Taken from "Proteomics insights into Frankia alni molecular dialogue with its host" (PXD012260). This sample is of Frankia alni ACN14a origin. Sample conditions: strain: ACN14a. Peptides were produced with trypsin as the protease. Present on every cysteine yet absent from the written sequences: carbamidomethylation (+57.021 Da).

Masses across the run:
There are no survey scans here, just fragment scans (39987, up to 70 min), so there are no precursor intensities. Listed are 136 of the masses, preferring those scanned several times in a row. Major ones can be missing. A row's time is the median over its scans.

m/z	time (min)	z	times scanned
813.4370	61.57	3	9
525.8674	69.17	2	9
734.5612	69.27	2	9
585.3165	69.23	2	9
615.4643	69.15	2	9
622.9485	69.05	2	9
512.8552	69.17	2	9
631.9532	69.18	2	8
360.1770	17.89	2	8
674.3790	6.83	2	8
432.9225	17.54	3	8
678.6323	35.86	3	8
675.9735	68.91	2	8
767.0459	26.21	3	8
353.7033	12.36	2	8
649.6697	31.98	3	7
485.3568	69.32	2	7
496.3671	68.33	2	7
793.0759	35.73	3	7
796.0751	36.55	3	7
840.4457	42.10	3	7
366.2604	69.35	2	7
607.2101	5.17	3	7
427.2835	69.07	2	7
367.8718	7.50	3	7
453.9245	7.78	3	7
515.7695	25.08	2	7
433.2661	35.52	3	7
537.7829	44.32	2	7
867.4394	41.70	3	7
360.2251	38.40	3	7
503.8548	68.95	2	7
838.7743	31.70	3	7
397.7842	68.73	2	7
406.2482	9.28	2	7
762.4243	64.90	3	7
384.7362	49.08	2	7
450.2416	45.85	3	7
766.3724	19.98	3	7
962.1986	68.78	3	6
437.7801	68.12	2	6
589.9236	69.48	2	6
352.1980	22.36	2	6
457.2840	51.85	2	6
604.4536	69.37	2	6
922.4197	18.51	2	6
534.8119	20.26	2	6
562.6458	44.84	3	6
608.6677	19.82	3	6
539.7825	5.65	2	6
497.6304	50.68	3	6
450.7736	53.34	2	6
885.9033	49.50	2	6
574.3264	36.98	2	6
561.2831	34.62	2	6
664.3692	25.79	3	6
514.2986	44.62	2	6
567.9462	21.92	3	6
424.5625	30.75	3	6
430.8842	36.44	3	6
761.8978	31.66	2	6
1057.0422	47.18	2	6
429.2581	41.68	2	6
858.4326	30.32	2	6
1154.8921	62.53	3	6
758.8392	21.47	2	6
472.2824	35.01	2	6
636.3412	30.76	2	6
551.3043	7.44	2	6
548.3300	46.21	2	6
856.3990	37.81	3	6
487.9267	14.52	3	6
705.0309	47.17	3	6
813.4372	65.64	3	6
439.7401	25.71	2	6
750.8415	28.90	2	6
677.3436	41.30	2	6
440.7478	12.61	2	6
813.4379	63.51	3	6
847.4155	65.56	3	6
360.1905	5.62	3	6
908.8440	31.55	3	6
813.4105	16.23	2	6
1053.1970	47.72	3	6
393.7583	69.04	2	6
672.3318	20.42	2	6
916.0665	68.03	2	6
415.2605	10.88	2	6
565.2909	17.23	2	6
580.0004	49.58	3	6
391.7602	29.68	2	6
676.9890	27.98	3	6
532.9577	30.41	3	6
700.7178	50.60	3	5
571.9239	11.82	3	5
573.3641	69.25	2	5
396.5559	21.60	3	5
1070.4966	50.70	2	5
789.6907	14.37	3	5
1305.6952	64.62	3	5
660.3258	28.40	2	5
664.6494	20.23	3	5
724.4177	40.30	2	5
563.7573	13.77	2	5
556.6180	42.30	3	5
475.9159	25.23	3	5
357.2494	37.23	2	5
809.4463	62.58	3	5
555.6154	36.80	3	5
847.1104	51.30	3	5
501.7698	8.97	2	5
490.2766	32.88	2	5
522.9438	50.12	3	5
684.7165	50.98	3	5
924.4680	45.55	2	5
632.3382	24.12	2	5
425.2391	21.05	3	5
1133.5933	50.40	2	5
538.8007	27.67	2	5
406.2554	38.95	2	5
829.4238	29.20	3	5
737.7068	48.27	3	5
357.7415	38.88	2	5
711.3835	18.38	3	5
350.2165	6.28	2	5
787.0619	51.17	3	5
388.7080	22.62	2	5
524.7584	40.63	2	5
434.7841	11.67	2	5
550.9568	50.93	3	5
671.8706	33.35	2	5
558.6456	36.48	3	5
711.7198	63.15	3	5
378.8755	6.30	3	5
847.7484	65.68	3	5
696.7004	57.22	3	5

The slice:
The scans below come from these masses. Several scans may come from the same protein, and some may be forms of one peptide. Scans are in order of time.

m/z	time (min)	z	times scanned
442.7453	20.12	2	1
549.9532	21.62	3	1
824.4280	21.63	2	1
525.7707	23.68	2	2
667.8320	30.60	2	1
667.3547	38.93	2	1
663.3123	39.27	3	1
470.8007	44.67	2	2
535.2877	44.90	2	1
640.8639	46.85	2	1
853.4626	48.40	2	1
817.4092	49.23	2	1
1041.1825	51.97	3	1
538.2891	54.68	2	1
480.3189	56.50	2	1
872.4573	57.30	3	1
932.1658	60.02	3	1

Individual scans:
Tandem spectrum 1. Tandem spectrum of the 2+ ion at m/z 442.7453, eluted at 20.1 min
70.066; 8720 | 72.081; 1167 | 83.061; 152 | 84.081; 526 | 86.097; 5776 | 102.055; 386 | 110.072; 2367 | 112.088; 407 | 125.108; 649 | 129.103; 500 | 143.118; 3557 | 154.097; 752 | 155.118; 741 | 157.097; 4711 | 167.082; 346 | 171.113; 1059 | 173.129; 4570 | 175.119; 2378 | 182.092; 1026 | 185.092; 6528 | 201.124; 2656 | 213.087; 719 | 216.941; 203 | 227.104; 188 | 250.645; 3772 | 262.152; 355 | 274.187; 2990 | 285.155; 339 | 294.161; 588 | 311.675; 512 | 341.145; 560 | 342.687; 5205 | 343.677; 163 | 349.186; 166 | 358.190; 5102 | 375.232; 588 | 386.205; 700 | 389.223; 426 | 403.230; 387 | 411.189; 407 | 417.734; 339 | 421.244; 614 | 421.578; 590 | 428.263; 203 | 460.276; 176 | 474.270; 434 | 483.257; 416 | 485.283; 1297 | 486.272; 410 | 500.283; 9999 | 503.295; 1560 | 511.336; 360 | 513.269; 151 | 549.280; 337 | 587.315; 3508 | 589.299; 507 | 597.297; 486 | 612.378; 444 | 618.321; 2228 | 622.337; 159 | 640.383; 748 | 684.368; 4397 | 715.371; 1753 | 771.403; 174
Best candidate: LSPSPEVR, 99%
Fragment annotation:
mz,ion
500.283,y4
70.066,immonium P
185.092,int(SP)
86.097,immonium L/I
342.687,y6++
157.097,int(SP-CO)
173.129,a2
684.368,y6
250.645,y4++
587.315,y5
274.187,y2
201.124,b2
175.119,y1
72.081,immonium V
386.205,y7++
294.161,y5++
483.257,y4-NH3
112.088,immonium R-NH3
411.189,int(PSPE)
403.230,y3
102.055,immonium E
167.082,int(SP-H2O)
285.155,y5-H2O++
227.104,int(PE)
771.403,y7

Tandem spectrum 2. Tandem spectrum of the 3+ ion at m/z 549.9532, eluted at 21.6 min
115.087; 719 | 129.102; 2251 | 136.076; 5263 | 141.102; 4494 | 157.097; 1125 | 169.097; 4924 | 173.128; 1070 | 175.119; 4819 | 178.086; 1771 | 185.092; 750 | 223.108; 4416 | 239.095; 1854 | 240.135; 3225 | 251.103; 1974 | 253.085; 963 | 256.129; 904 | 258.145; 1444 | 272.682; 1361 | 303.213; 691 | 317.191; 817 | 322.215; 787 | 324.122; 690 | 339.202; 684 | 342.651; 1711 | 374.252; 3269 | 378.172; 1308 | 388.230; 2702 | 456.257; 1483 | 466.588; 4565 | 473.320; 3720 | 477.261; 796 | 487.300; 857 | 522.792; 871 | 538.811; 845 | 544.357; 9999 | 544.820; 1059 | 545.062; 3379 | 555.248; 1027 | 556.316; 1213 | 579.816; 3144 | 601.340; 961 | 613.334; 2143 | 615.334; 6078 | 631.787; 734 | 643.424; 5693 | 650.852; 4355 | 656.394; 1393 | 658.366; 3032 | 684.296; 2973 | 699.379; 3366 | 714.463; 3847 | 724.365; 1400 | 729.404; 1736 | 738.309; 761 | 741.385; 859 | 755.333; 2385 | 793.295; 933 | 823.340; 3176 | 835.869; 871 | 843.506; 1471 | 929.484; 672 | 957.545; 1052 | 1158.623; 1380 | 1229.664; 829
Best candidate: YSPAAGGSNEAVAVAKR, 99%
Fragment annotation:
mz,ion
544.357,y5
615.334,y13++
643.424,y6
136.076,immonium Y
169.097,int(PA)
175.119,y1
466.588,y15+++
141.102,int(PA-CO)
223.108,a2
650.852,y14++
714.463,y7
473.320,y4
699.379,y15++
374.252,y3
240.135,int(PAA)
579.816,y12++
251.103,b2
843.506,y8
1158.623,y12
272.682,y5++
157.097,int(SP-CO)
957.545,y9
256.129,int(SPA)
522.792,y10++
1229.664,y13
322.215,y6++
185.092,int(SP)
303.213,y2

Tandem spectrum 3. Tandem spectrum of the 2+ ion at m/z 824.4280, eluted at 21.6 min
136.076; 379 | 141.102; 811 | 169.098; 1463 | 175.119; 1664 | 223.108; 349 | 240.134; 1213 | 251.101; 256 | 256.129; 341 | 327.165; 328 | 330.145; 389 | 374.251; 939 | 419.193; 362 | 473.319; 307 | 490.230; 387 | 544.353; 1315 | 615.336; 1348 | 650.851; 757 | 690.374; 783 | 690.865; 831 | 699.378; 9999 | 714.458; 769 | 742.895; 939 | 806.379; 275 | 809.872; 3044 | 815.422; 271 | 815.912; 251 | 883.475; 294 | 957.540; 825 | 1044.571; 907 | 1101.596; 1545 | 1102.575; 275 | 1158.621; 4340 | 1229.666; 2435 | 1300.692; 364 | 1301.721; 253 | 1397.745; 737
Same neutral mass as scan 2, at another charge and at about the same time. Recurring here: scan 2's y5, y7, y9, y12, y13, y13++, y14++ and y15++.
Best candidate: YSPAAGGSNEAVAVAKR, 99%
Fragment annotation:
mz,ion
699.378,y15++
1158.621,y12
1229.666,y13
175.119,y1
1101.596,y11
169.098,int(PA)
615.336,y13++
544.353,y5
240.134,int(PAA)
374.251,y3
742.895,y16++
1044.571,y10
690.865,y15-NH3++
957.540,y9
141.102,int(PA-CO)
690.374,y15-H2O++
714.458,y7
650.851,y14++
1397.745,y15
330.145,b3-H2O
490.230,b5
136.076,immonium Y
1300.692,y14
419.193,b4
223.108,a2
256.129,int(SPA)
327.165,int(SPAA)
473.319,y4
815.422,prec-H2O++
251.101,b2
815.912,prec-NH3++

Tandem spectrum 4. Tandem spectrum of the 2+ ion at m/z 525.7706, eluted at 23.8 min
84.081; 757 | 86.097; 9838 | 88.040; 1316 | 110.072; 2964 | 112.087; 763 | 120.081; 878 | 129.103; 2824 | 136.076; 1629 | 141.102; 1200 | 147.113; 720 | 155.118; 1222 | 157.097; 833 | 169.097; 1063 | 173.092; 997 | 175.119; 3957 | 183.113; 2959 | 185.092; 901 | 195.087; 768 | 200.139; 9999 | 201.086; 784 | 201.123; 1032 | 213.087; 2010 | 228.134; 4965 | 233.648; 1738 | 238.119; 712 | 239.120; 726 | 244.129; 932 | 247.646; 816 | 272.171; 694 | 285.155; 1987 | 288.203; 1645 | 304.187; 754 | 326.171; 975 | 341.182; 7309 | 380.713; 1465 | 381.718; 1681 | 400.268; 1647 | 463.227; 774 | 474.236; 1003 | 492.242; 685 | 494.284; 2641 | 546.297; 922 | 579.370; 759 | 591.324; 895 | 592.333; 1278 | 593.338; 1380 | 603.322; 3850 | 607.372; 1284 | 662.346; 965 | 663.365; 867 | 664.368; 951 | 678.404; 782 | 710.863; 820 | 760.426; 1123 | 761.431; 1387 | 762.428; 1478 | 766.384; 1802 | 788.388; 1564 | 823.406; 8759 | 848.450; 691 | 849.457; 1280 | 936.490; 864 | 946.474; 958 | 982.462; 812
Best candidate: NLGYGSAVNR, 99%
Fragment annotation:
mz,ion
200.139,a2
86.097,immonium L/I
823.406,y8
228.134,b2
175.119,y1
603.322,y6
285.155,b3
766.384,y7
136.076,immonium Y
546.297,y5
936.490,y9
112.087,immonium R-NH3

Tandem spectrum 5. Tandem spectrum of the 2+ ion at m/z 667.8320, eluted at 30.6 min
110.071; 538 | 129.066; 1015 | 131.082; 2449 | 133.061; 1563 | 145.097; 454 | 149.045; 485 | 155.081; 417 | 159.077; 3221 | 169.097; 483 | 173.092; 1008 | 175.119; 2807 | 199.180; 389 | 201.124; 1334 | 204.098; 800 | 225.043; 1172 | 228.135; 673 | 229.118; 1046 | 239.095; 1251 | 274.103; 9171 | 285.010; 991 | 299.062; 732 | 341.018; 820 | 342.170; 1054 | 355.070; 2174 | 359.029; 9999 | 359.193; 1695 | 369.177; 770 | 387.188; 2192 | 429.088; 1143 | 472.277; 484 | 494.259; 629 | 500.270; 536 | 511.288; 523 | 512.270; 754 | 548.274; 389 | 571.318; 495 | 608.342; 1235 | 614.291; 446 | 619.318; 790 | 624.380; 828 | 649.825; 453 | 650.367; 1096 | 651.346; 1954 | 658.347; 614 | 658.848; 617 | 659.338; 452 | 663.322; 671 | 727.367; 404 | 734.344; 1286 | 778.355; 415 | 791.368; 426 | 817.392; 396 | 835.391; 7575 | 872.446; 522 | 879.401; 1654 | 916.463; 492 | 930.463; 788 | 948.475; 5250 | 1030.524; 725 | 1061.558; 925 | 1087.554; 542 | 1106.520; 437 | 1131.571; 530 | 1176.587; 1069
Best candidate: SADLLTDRGTTAGG, 99%
Fragment annotation:
mz,ion
274.103,b3
835.391,y9
948.475,y10
159.077,b2
131.082,a2
387.188,b4
359.193,a4
133.061,y2
201.124,int(DL-CO)
734.344,y8
1176.587,y12
229.118,int(DL)
129.066,int(AG)
173.092,int(TA)
1061.558,y11
204.098,y3
619.318,y7
930.463,y10-H2O
369.177,b4-H2O
1030.524,b10
500.270,b5
1131.571,b11
872.446,b8
472.277,a5
145.097,int(TA-CO)
155.081,int(TA-H2O)
Further peaks fit a co-eluting peptide: INNITDACGISR (2+, m/z 667.33): y1 175.119, b2 228.135, y6 663.322, y7 778.355, y8 879.401, y10 1106.520

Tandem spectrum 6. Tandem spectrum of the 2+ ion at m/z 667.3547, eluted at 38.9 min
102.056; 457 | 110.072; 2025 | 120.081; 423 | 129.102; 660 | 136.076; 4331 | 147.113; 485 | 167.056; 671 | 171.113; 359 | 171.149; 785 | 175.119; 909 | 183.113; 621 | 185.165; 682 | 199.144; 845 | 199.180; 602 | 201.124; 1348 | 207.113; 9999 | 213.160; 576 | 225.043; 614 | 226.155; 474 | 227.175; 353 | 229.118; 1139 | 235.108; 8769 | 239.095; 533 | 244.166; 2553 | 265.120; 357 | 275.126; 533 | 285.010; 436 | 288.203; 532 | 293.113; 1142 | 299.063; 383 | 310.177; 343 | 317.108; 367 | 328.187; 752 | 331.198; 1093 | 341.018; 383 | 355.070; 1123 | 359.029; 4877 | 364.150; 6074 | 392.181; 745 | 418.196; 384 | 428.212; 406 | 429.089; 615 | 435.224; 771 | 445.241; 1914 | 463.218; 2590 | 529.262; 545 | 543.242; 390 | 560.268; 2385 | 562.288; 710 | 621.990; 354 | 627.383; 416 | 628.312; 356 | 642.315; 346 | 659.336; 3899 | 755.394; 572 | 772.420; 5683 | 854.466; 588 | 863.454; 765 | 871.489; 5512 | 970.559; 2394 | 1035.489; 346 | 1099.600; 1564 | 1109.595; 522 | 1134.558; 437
Best candidate: AYEVVIVDNSPK, 99%
Fragment annotation:
mz,ion
207.113,a2
235.108,b2
364.150,b3
772.420,y7
871.489,y8
136.076,immonium Y
659.336,y6
463.218,b4
244.166,y2
970.559,y9
560.268,y5
445.241,y4
1099.600,y10
201.124,int(EV-CO)
293.113,int(YE)
229.118,int(EV)
331.198,y3
199.144,int(VV)
171.149,int(VV-CO)
435.224,a4
328.187,int(EVV)
392.181,int(YEV)
562.288,b5
185.165,int(VI-CO)
129.102,y1-H2O
854.466,y8-NH3
213.160,int(VI)
755.394,y7-NH3
147.113,y1
226.155,y2-H2O
102.056,immonium E
428.212,y4-NH3
543.242,y5-NH3
317.108,int(DNS)
265.120,int(YE-CO)
642.315,y6-NH3
310.177,int(EVV-H2O)

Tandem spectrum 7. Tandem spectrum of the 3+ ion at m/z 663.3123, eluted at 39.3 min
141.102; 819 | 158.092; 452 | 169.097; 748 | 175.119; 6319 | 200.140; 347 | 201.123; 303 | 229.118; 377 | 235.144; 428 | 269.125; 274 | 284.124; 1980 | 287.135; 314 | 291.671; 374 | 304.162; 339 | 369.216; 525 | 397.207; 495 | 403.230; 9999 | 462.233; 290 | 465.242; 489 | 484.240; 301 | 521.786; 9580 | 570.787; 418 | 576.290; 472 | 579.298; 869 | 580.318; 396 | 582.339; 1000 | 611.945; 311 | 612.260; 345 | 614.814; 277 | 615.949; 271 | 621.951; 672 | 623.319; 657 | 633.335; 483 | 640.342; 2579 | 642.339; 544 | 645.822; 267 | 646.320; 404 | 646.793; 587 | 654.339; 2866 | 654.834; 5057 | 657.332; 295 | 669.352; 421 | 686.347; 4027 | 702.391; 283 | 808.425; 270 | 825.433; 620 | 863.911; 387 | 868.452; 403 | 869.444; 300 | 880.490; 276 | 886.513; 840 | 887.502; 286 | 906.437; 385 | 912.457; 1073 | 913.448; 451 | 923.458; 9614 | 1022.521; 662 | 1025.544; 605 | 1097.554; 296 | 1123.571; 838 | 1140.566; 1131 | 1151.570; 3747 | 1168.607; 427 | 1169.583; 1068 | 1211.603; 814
Best candidate: not identified

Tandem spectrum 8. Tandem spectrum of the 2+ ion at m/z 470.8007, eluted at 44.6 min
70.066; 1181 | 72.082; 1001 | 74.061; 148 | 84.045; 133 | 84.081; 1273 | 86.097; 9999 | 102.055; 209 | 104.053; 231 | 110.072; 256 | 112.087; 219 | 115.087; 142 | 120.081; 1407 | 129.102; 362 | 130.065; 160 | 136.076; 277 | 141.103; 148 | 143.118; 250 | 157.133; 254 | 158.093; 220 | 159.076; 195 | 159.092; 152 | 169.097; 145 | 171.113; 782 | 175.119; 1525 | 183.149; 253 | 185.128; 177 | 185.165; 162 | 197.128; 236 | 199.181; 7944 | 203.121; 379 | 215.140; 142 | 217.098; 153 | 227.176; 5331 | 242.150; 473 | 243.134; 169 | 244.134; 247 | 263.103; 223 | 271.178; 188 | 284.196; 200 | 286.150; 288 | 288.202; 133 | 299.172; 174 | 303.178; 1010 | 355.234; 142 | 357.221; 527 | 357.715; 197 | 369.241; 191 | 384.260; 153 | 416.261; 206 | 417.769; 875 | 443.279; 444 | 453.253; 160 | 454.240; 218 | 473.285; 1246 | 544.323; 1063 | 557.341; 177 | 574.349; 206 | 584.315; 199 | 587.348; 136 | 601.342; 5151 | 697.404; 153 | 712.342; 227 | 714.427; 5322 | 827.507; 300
Best candidate: LLLGAGLGAR, 99%
Fragment annotation:
mz,ion
86.097,immonium L/I
199.181,a2
227.176,b2
714.427,y8
601.342,y7
175.119,y1
473.285,y5
544.323,y6
303.178,y3
171.113,int(LG)
242.150,int(LGA)
827.507,y9
286.150,y3-NH3
143.118,int(LG-CO)
158.093,y1-NH3
112.087,immonium R-NH3
416.261,y4
284.196,int(LLG)
584.315,y7-NH3
357.715,y8++
299.172,int(LGAG)
697.404,y8-NH3
355.234,int(LLGA)

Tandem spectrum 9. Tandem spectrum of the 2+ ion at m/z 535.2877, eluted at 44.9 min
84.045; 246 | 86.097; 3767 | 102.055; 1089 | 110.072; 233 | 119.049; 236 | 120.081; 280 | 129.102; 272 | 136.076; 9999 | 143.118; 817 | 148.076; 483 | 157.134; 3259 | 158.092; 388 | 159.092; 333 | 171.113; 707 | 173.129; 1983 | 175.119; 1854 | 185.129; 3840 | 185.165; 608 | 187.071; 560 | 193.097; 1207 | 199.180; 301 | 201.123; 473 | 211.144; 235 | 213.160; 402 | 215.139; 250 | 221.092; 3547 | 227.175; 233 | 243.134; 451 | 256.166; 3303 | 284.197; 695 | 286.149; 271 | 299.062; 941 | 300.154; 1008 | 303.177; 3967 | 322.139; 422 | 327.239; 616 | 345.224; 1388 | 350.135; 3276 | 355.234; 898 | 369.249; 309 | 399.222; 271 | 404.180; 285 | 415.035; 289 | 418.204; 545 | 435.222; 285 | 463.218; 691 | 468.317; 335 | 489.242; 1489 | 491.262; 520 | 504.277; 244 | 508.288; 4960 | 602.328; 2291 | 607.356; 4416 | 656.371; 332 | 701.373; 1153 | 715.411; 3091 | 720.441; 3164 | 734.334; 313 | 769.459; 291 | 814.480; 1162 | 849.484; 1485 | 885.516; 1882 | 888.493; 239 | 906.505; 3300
Best candidate: YGELVYGLR, 99%
Fragment annotation:
mz,ion
136.076,immonium Y
508.288,y4
607.356,y5
86.097,immonium L/I
221.092,b2
906.505,y8
350.135,b3
720.441,y6
175.119,y1
849.484,y7
345.224,y3
193.097,a2
102.055,immonium E
300.154,int(GEL)
143.118,int(GL-CO)
171.113,int(GL)
463.218,b4
185.165,int(LV-CO)
187.071,int(GE)
491.262,y4-NH3
243.134,int(EL)
322.139,a3
213.160,int(LV)
158.092,y1-NH3
435.222,a4
399.222,int(GELV)
215.139,int(EL-CO)
84.045,immonium E-H2O
888.493,y8-H2O
Further peaks fit a co-eluting peptide: ALAVLLADQR (2+, m/z 535.32): b2 185.129, b3 256.166, y2 303.177, b4 355.234, y3 418.204, b5 468.317, y4 489.242, y5 602.328, y6 715.411, y7 814.480, y8 885.516

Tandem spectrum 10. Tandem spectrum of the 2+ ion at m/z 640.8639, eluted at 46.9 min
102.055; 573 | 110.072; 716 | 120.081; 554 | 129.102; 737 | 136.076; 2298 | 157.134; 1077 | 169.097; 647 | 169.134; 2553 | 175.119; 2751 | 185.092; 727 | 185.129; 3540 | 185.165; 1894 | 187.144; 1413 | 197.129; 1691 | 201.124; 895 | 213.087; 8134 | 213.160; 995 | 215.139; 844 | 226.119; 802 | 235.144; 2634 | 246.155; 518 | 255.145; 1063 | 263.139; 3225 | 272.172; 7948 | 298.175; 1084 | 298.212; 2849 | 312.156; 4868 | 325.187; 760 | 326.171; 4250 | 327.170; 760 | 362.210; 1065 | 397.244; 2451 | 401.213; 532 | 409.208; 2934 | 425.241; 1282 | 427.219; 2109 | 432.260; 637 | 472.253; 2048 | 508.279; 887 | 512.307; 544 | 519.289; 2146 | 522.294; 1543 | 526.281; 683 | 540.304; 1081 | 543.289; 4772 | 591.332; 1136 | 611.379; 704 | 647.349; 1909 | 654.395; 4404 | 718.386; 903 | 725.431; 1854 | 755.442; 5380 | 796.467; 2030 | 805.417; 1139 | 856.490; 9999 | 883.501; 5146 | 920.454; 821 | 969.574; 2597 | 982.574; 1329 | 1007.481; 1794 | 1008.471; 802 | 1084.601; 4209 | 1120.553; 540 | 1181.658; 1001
Best candidate: VPDITIVAAEPR, 99%
Fragment annotation:
mz,ion
856.490,y8
213.087,int(PD)
272.172,y2
755.442,y7
312.156,b3
543.289,y5
326.171,int(PDI)
1084.601,y10
175.119,y1
969.574,y9
169.134,a2
397.244,a4
427.219,int(PDIT)
472.253,y4
185.165,int(IV-CO)
197.129,b2
187.144,int(IT-CO)
425.241,b4
591.332,y11++
540.304,int(PDITI)
255.145,y2-NH3
1181.658,y11
213.160,int(IV)
508.279,b5-H2O
215.139,int(IT)
185.092,int(PD-CO)
102.055,immonium E
401.213,y3
Further peaks fit a co-eluting peptide: VYVLTGPALSDSAQSSVAR (3+, m/z 641.01): y2 246.155, b2 263.139, b3 362.210, y4 432.260, y5 519.289, y6 647.349, y7 718.386, y8 805.417, y10 1007.481

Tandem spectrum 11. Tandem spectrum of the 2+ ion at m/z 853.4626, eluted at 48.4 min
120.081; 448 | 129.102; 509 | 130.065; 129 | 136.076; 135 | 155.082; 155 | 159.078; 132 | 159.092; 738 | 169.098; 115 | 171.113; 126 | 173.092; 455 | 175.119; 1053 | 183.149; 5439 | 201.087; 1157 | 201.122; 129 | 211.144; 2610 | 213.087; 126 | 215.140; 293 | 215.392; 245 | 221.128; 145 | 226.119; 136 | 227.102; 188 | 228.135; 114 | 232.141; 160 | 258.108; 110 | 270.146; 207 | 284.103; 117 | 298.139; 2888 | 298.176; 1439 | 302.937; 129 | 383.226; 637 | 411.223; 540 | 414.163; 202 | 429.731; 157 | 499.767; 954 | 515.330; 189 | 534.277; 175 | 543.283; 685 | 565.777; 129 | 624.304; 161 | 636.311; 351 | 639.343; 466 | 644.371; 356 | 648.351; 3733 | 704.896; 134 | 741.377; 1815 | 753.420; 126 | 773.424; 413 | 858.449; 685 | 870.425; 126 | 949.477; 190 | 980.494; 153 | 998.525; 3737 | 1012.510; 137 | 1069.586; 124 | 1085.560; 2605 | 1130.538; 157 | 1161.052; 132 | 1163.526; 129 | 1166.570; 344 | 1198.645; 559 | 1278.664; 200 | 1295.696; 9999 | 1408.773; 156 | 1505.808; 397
Best candidate: AEPIPLSPQEEQLVR, 99%
Fragment annotation:
mz,ion
1295.696,y11
183.149,int(PI-CO)
998.525,y8
648.351,y11++
298.139,b3
211.144,int(PI)
1085.560,y9
298.176,int(PLS)
201.087,b2
175.119,y1
499.767,y8++
543.283,y9++
1198.645,y10
411.223,b4
639.343,y11-H2O++
173.092,a2
644.371,y5
270.146,a3
1278.664,y11-NH3
515.330,y4
227.102,int(EP)
534.277,y9-H2O++
1408.773,y12
226.119,int(PQ)
704.896,y12++
201.122,int(LS)
753.420,y13++
258.108,int(QE)

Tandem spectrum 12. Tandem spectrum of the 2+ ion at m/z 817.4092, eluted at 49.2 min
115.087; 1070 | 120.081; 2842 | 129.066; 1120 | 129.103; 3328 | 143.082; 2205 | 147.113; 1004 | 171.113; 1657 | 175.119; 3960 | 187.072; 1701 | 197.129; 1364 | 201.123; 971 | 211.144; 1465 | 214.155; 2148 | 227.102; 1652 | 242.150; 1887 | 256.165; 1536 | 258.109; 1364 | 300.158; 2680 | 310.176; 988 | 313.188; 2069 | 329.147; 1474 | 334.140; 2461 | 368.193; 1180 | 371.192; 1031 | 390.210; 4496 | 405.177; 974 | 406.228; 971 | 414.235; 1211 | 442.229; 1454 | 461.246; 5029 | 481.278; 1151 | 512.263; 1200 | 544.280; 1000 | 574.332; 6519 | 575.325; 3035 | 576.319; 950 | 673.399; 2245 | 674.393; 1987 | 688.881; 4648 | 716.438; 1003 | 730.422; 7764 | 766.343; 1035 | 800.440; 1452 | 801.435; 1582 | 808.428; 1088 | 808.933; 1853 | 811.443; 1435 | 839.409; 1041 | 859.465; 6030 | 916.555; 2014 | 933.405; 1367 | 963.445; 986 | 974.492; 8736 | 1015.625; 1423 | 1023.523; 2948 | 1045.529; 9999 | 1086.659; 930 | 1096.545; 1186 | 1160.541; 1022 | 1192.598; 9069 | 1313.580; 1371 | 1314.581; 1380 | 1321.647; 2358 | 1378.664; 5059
Best candidate: AALGEFADEGVLASQR, 99%
Fragment annotation:
mz,ion
1045.529,y10
1192.598,y11
974.492,y9
730.422,y7
574.332,y5
859.465,y8
1378.664,y13
461.246,y4
390.210,y3
175.119,y1
120.081,immonium F
300.158,int(LGE)
334.140,int(GEF)
1321.647,y12
673.399,y6
143.082,b2
313.188,b4
242.150,int(ALG)
187.072,int(GE)
171.113,int(LG)
256.165,b3
442.229,b5
414.235,a5
115.087,a2
371.192,int(ALGE)
405.177,int(GEFA)

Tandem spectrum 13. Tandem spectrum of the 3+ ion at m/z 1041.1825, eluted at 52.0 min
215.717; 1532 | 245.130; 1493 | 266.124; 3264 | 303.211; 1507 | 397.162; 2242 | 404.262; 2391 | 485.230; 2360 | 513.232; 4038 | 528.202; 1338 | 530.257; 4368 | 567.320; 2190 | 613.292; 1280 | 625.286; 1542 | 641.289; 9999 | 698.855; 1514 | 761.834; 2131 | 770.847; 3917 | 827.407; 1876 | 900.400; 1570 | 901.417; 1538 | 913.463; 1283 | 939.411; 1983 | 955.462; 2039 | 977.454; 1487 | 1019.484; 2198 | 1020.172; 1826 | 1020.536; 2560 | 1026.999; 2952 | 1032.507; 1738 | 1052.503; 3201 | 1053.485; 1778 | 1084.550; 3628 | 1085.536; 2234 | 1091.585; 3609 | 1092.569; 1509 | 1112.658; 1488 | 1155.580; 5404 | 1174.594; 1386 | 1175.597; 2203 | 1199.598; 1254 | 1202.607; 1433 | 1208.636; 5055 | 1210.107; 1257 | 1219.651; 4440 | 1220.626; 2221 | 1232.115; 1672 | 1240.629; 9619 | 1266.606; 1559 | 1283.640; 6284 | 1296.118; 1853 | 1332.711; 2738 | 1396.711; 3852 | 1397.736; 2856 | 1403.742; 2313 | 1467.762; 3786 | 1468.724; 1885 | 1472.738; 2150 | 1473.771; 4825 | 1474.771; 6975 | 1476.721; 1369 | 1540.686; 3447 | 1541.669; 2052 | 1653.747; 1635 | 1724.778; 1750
Best candidate: no peptide assigned

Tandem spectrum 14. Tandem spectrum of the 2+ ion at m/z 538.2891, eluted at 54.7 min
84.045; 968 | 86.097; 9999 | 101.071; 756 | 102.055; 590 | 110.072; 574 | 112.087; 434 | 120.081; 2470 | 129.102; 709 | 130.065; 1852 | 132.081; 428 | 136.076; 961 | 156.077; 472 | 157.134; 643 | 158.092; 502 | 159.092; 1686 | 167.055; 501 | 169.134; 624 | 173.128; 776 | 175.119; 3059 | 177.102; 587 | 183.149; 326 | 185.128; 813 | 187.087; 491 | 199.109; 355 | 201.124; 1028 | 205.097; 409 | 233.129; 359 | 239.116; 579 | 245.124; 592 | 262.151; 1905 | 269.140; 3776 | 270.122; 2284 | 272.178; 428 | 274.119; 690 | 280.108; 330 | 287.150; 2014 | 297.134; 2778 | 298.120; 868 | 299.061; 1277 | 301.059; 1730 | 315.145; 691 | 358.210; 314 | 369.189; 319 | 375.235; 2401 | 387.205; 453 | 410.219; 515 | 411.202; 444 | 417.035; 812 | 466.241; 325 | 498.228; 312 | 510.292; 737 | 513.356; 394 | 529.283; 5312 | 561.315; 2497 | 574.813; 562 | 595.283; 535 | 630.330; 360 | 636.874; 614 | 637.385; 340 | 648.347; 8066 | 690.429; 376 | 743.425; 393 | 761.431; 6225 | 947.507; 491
Best candidate: QWLSWISR, 99%
Fragment annotation:
mz,ion
86.097,immonium L/I
648.347,y5
761.431,y6
529.283,prec-H2O++
175.119,y1
297.134,b2-H2O
561.315,y4
375.235,y3
287.150,a2
262.151,y2
159.092,immonium W
201.124,int(LS)
84.045,immonium Q-NH3
298.120,b2-NH3
173.128,int(LS-CO)
101.071,a1
315.145,b2
274.119,int(SW)
245.124,y2-NH3
410.219,b3-H2O
158.092,y1-NH3
947.507,y7
387.205,int(WLS)
411.202,b3-NH3
112.087,immonium R-NH3
743.425,y6-H2O
630.330,y5-H2O
358.210,y3-NH3

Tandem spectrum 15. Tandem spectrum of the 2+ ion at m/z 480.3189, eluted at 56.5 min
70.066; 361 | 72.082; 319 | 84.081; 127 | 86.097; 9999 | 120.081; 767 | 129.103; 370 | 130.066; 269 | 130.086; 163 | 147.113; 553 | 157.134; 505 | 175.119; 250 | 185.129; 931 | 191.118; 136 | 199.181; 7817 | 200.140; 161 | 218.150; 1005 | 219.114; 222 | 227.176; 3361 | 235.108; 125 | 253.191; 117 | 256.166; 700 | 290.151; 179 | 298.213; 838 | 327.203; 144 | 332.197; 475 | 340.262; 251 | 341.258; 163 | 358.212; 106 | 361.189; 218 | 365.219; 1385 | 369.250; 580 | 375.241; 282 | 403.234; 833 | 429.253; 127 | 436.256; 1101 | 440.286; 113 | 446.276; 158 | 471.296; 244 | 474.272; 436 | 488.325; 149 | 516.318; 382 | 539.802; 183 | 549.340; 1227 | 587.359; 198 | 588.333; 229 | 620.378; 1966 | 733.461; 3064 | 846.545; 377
Best candidate: LLLALAFAK, 99%
Fragment annotation:
mz,ion
86.097,immonium L/I
199.181,a2
227.176,b2
733.461,y7
620.378,y6
365.219,y3
549.340,y5
436.256,y4
218.150,y2
185.129,int(LA)
298.213,int(LLA)
403.234,int(ALAF)
120.081,immonium F
256.166,int(ALA)
369.250,int(LALA)
147.113,y1
157.134,int(LA-CO)
332.197,int(LAF)
846.545,y8
129.103,y1-H2O
340.262,b3
219.114,int(AF)
290.151,int(AFA)
130.086,y1-NH3
200.140,y2-H2O
191.118,int(AF-CO)
84.081,immonium K-NH3

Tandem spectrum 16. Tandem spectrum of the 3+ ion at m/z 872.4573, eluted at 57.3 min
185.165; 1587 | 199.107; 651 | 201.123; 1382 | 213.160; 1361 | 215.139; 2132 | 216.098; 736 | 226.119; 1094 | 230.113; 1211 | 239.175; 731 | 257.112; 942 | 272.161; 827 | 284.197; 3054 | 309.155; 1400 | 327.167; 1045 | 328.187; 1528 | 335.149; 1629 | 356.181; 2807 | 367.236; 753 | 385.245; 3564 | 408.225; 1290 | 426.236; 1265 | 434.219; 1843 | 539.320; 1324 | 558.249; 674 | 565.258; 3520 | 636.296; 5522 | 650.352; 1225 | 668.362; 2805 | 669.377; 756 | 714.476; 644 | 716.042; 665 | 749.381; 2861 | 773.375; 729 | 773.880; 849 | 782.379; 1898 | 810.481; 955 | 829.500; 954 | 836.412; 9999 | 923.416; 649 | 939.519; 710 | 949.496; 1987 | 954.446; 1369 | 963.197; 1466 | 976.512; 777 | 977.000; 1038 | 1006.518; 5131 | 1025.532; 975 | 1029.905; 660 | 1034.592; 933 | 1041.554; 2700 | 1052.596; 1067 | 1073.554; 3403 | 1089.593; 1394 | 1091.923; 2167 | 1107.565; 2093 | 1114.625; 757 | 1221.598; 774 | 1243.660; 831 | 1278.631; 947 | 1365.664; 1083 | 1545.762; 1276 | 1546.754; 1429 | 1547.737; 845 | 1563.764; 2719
Best candidate: GLLTPGATVLEPTSGNTGISLAMVCR, 98%
Fragment annotation:
mz,ion
836.412,y7
636.296,y5
1006.518,y9
385.245,b4
565.258,y4
284.197,b3
749.381,y6
1563.764,y15
215.139,int(LT)
1107.565,y10
949.496,y8
782.379,y15++
434.219,y3
335.149,y2
185.165,int(VL-CO)
1546.754,y15-H2O iso1
201.123,int(TV)
213.160,int(VL)
539.320,b6
1545.762,y15-H2O
426.236,int(PGATV)
230.113,int(GAT)
226.119,int(PGA)
1365.664,y13
1052.596,b11
327.167,int(TPGA)
1278.631,y12
1034.592,b11-H2O
773.880,y15-H2O++ iso1
272.161,int(ATV)
1221.598,y11
367.236,b4-H2O
216.098,int(NT)
773.375,y15-H2O++
558.249,int(PTSGNT)
199.107,int(TP)

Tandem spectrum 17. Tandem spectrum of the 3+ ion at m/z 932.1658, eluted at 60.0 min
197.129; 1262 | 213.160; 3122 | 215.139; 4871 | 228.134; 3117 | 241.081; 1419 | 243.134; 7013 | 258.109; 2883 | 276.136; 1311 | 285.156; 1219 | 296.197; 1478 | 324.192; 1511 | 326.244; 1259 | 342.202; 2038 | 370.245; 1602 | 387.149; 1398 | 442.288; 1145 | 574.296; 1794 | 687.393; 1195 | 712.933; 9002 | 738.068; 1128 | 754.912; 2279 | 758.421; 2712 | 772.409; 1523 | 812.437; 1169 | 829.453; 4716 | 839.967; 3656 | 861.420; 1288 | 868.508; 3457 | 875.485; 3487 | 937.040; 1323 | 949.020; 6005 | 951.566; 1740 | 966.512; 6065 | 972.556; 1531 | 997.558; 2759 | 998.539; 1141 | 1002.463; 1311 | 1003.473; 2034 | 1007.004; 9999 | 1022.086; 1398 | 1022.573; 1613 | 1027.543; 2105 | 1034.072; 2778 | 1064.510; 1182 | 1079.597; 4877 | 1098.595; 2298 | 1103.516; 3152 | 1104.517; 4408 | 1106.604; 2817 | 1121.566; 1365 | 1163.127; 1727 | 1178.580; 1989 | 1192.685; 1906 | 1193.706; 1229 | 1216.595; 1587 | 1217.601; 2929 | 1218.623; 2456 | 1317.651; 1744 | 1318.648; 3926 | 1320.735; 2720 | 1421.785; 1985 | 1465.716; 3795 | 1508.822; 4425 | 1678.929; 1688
Best candidate: ELVQEEGIFAGISTGAILHAALAQAER, 99%
Fragment annotation:
mz,ion
243.134,b2
966.512,y9
949.020,y19++
1079.597,y10
215.139,a2
829.453,y8
1508.822,y15
839.967,y17++
875.485,y18++
213.160,int(LV)
228.134,int(VQ)
258.109,int(QE)
1034.072,y21++
1320.735,y13
758.421,y7
1218.623,y24-NH3++
1098.595,y22++
754.912,y15++
342.202,b3
1421.785,y14
1192.685,y11
574.296,y5
1163.127,y23++
1678.929,y17
324.192,b3-H2O
387.149,int(QEE)
276.136,int(FAG)
812.437,y8-NH3

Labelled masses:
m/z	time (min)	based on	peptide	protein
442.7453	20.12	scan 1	LSPSPEVR	cysM
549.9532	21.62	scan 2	YSPAAGGSNEAVAVAKR	cysM
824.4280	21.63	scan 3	YSPAAGGSNEAVAVAKR	cysM
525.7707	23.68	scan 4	NLGYGSAVNR	dTDP-Rha:a-D-GlcNAc-diphosphoryl polyprenol, a-3-L-rhamnosyl transferase (Q0RRA5)
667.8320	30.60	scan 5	SADLLTDRGTTAGG	dTDP-Rha:a-D-GlcNAc-diphosphoryl polyprenol, a-3-L-rhamnosyl transferase (Q0RRA5)
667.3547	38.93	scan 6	AYEVVIVDNSPK	dTDP-Rha:a-D-GlcNAc-diphosphoryl polyprenol, a-3-L-rhamnosyl transferase (Q0RRA5)
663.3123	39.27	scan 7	unlabelled	-
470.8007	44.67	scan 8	LLLGAGLGAR	dTDP-Rha:a-D-GlcNAc-diphosphoryl polyprenol, a-3-L-rhamnosyl transferase (Q0RRA5)
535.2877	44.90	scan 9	YGELVYGLR	cysM
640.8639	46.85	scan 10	VPDITIVAAEPR	cysM
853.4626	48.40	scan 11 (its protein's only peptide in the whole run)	AEPIPLSPQEEQLVR	Bacterial regulatory protein, MarR (Partial) (Q0RMK6) (rests on one peptide)
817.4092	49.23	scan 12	AALGEFADEGVLASQR	NAD dependent epimerase/dehydratase family (Q0RFF2)
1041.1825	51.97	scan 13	unlabelled	-
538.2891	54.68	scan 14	QWLSWISR	NAD dependent epimerase/dehydratase family (Q0RFF2)
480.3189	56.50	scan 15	LLLALAFAK	dTDP-Rha:a-D-GlcNAc-diphosphoryl polyprenol, a-3-L-rhamnosyl transferase (Q0RRA5)
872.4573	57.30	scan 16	GLLTPGATVLEPTSGNTGISLAMVCR	cysM
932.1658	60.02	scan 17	ELVQEEGIFAGISTGAILHAALAQAER	cysM

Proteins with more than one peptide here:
- Scans 1, 2, 3, 9, 10, 16 and 17: 6 peptides of O-phosphoserine sulfhydrylase (cysM, Q0RQL8). These scans cover residues 21-28, 58-83, 114-130, 192-212 and 245-271 of its 315 residues.
- Scans 4, 5, 6, 8 and 15: 5 peptides of dTDP-Rha:a-D-GlcNAc-diphosphoryl polyprenol, a-3-L-rhamnosyl transferase (FRAAL1254, Q0RRA5). These scans cover residues 47-58, 80-89, 278-296 and 306-319 of its 319 residues.
- Scans 12 and 14: 2 peptides of NAD dependent epimerase/dehydratase family (FRAAL5153, Q0RFF2). These scans cover residues 198-205 and 261-276 of its 306 residues.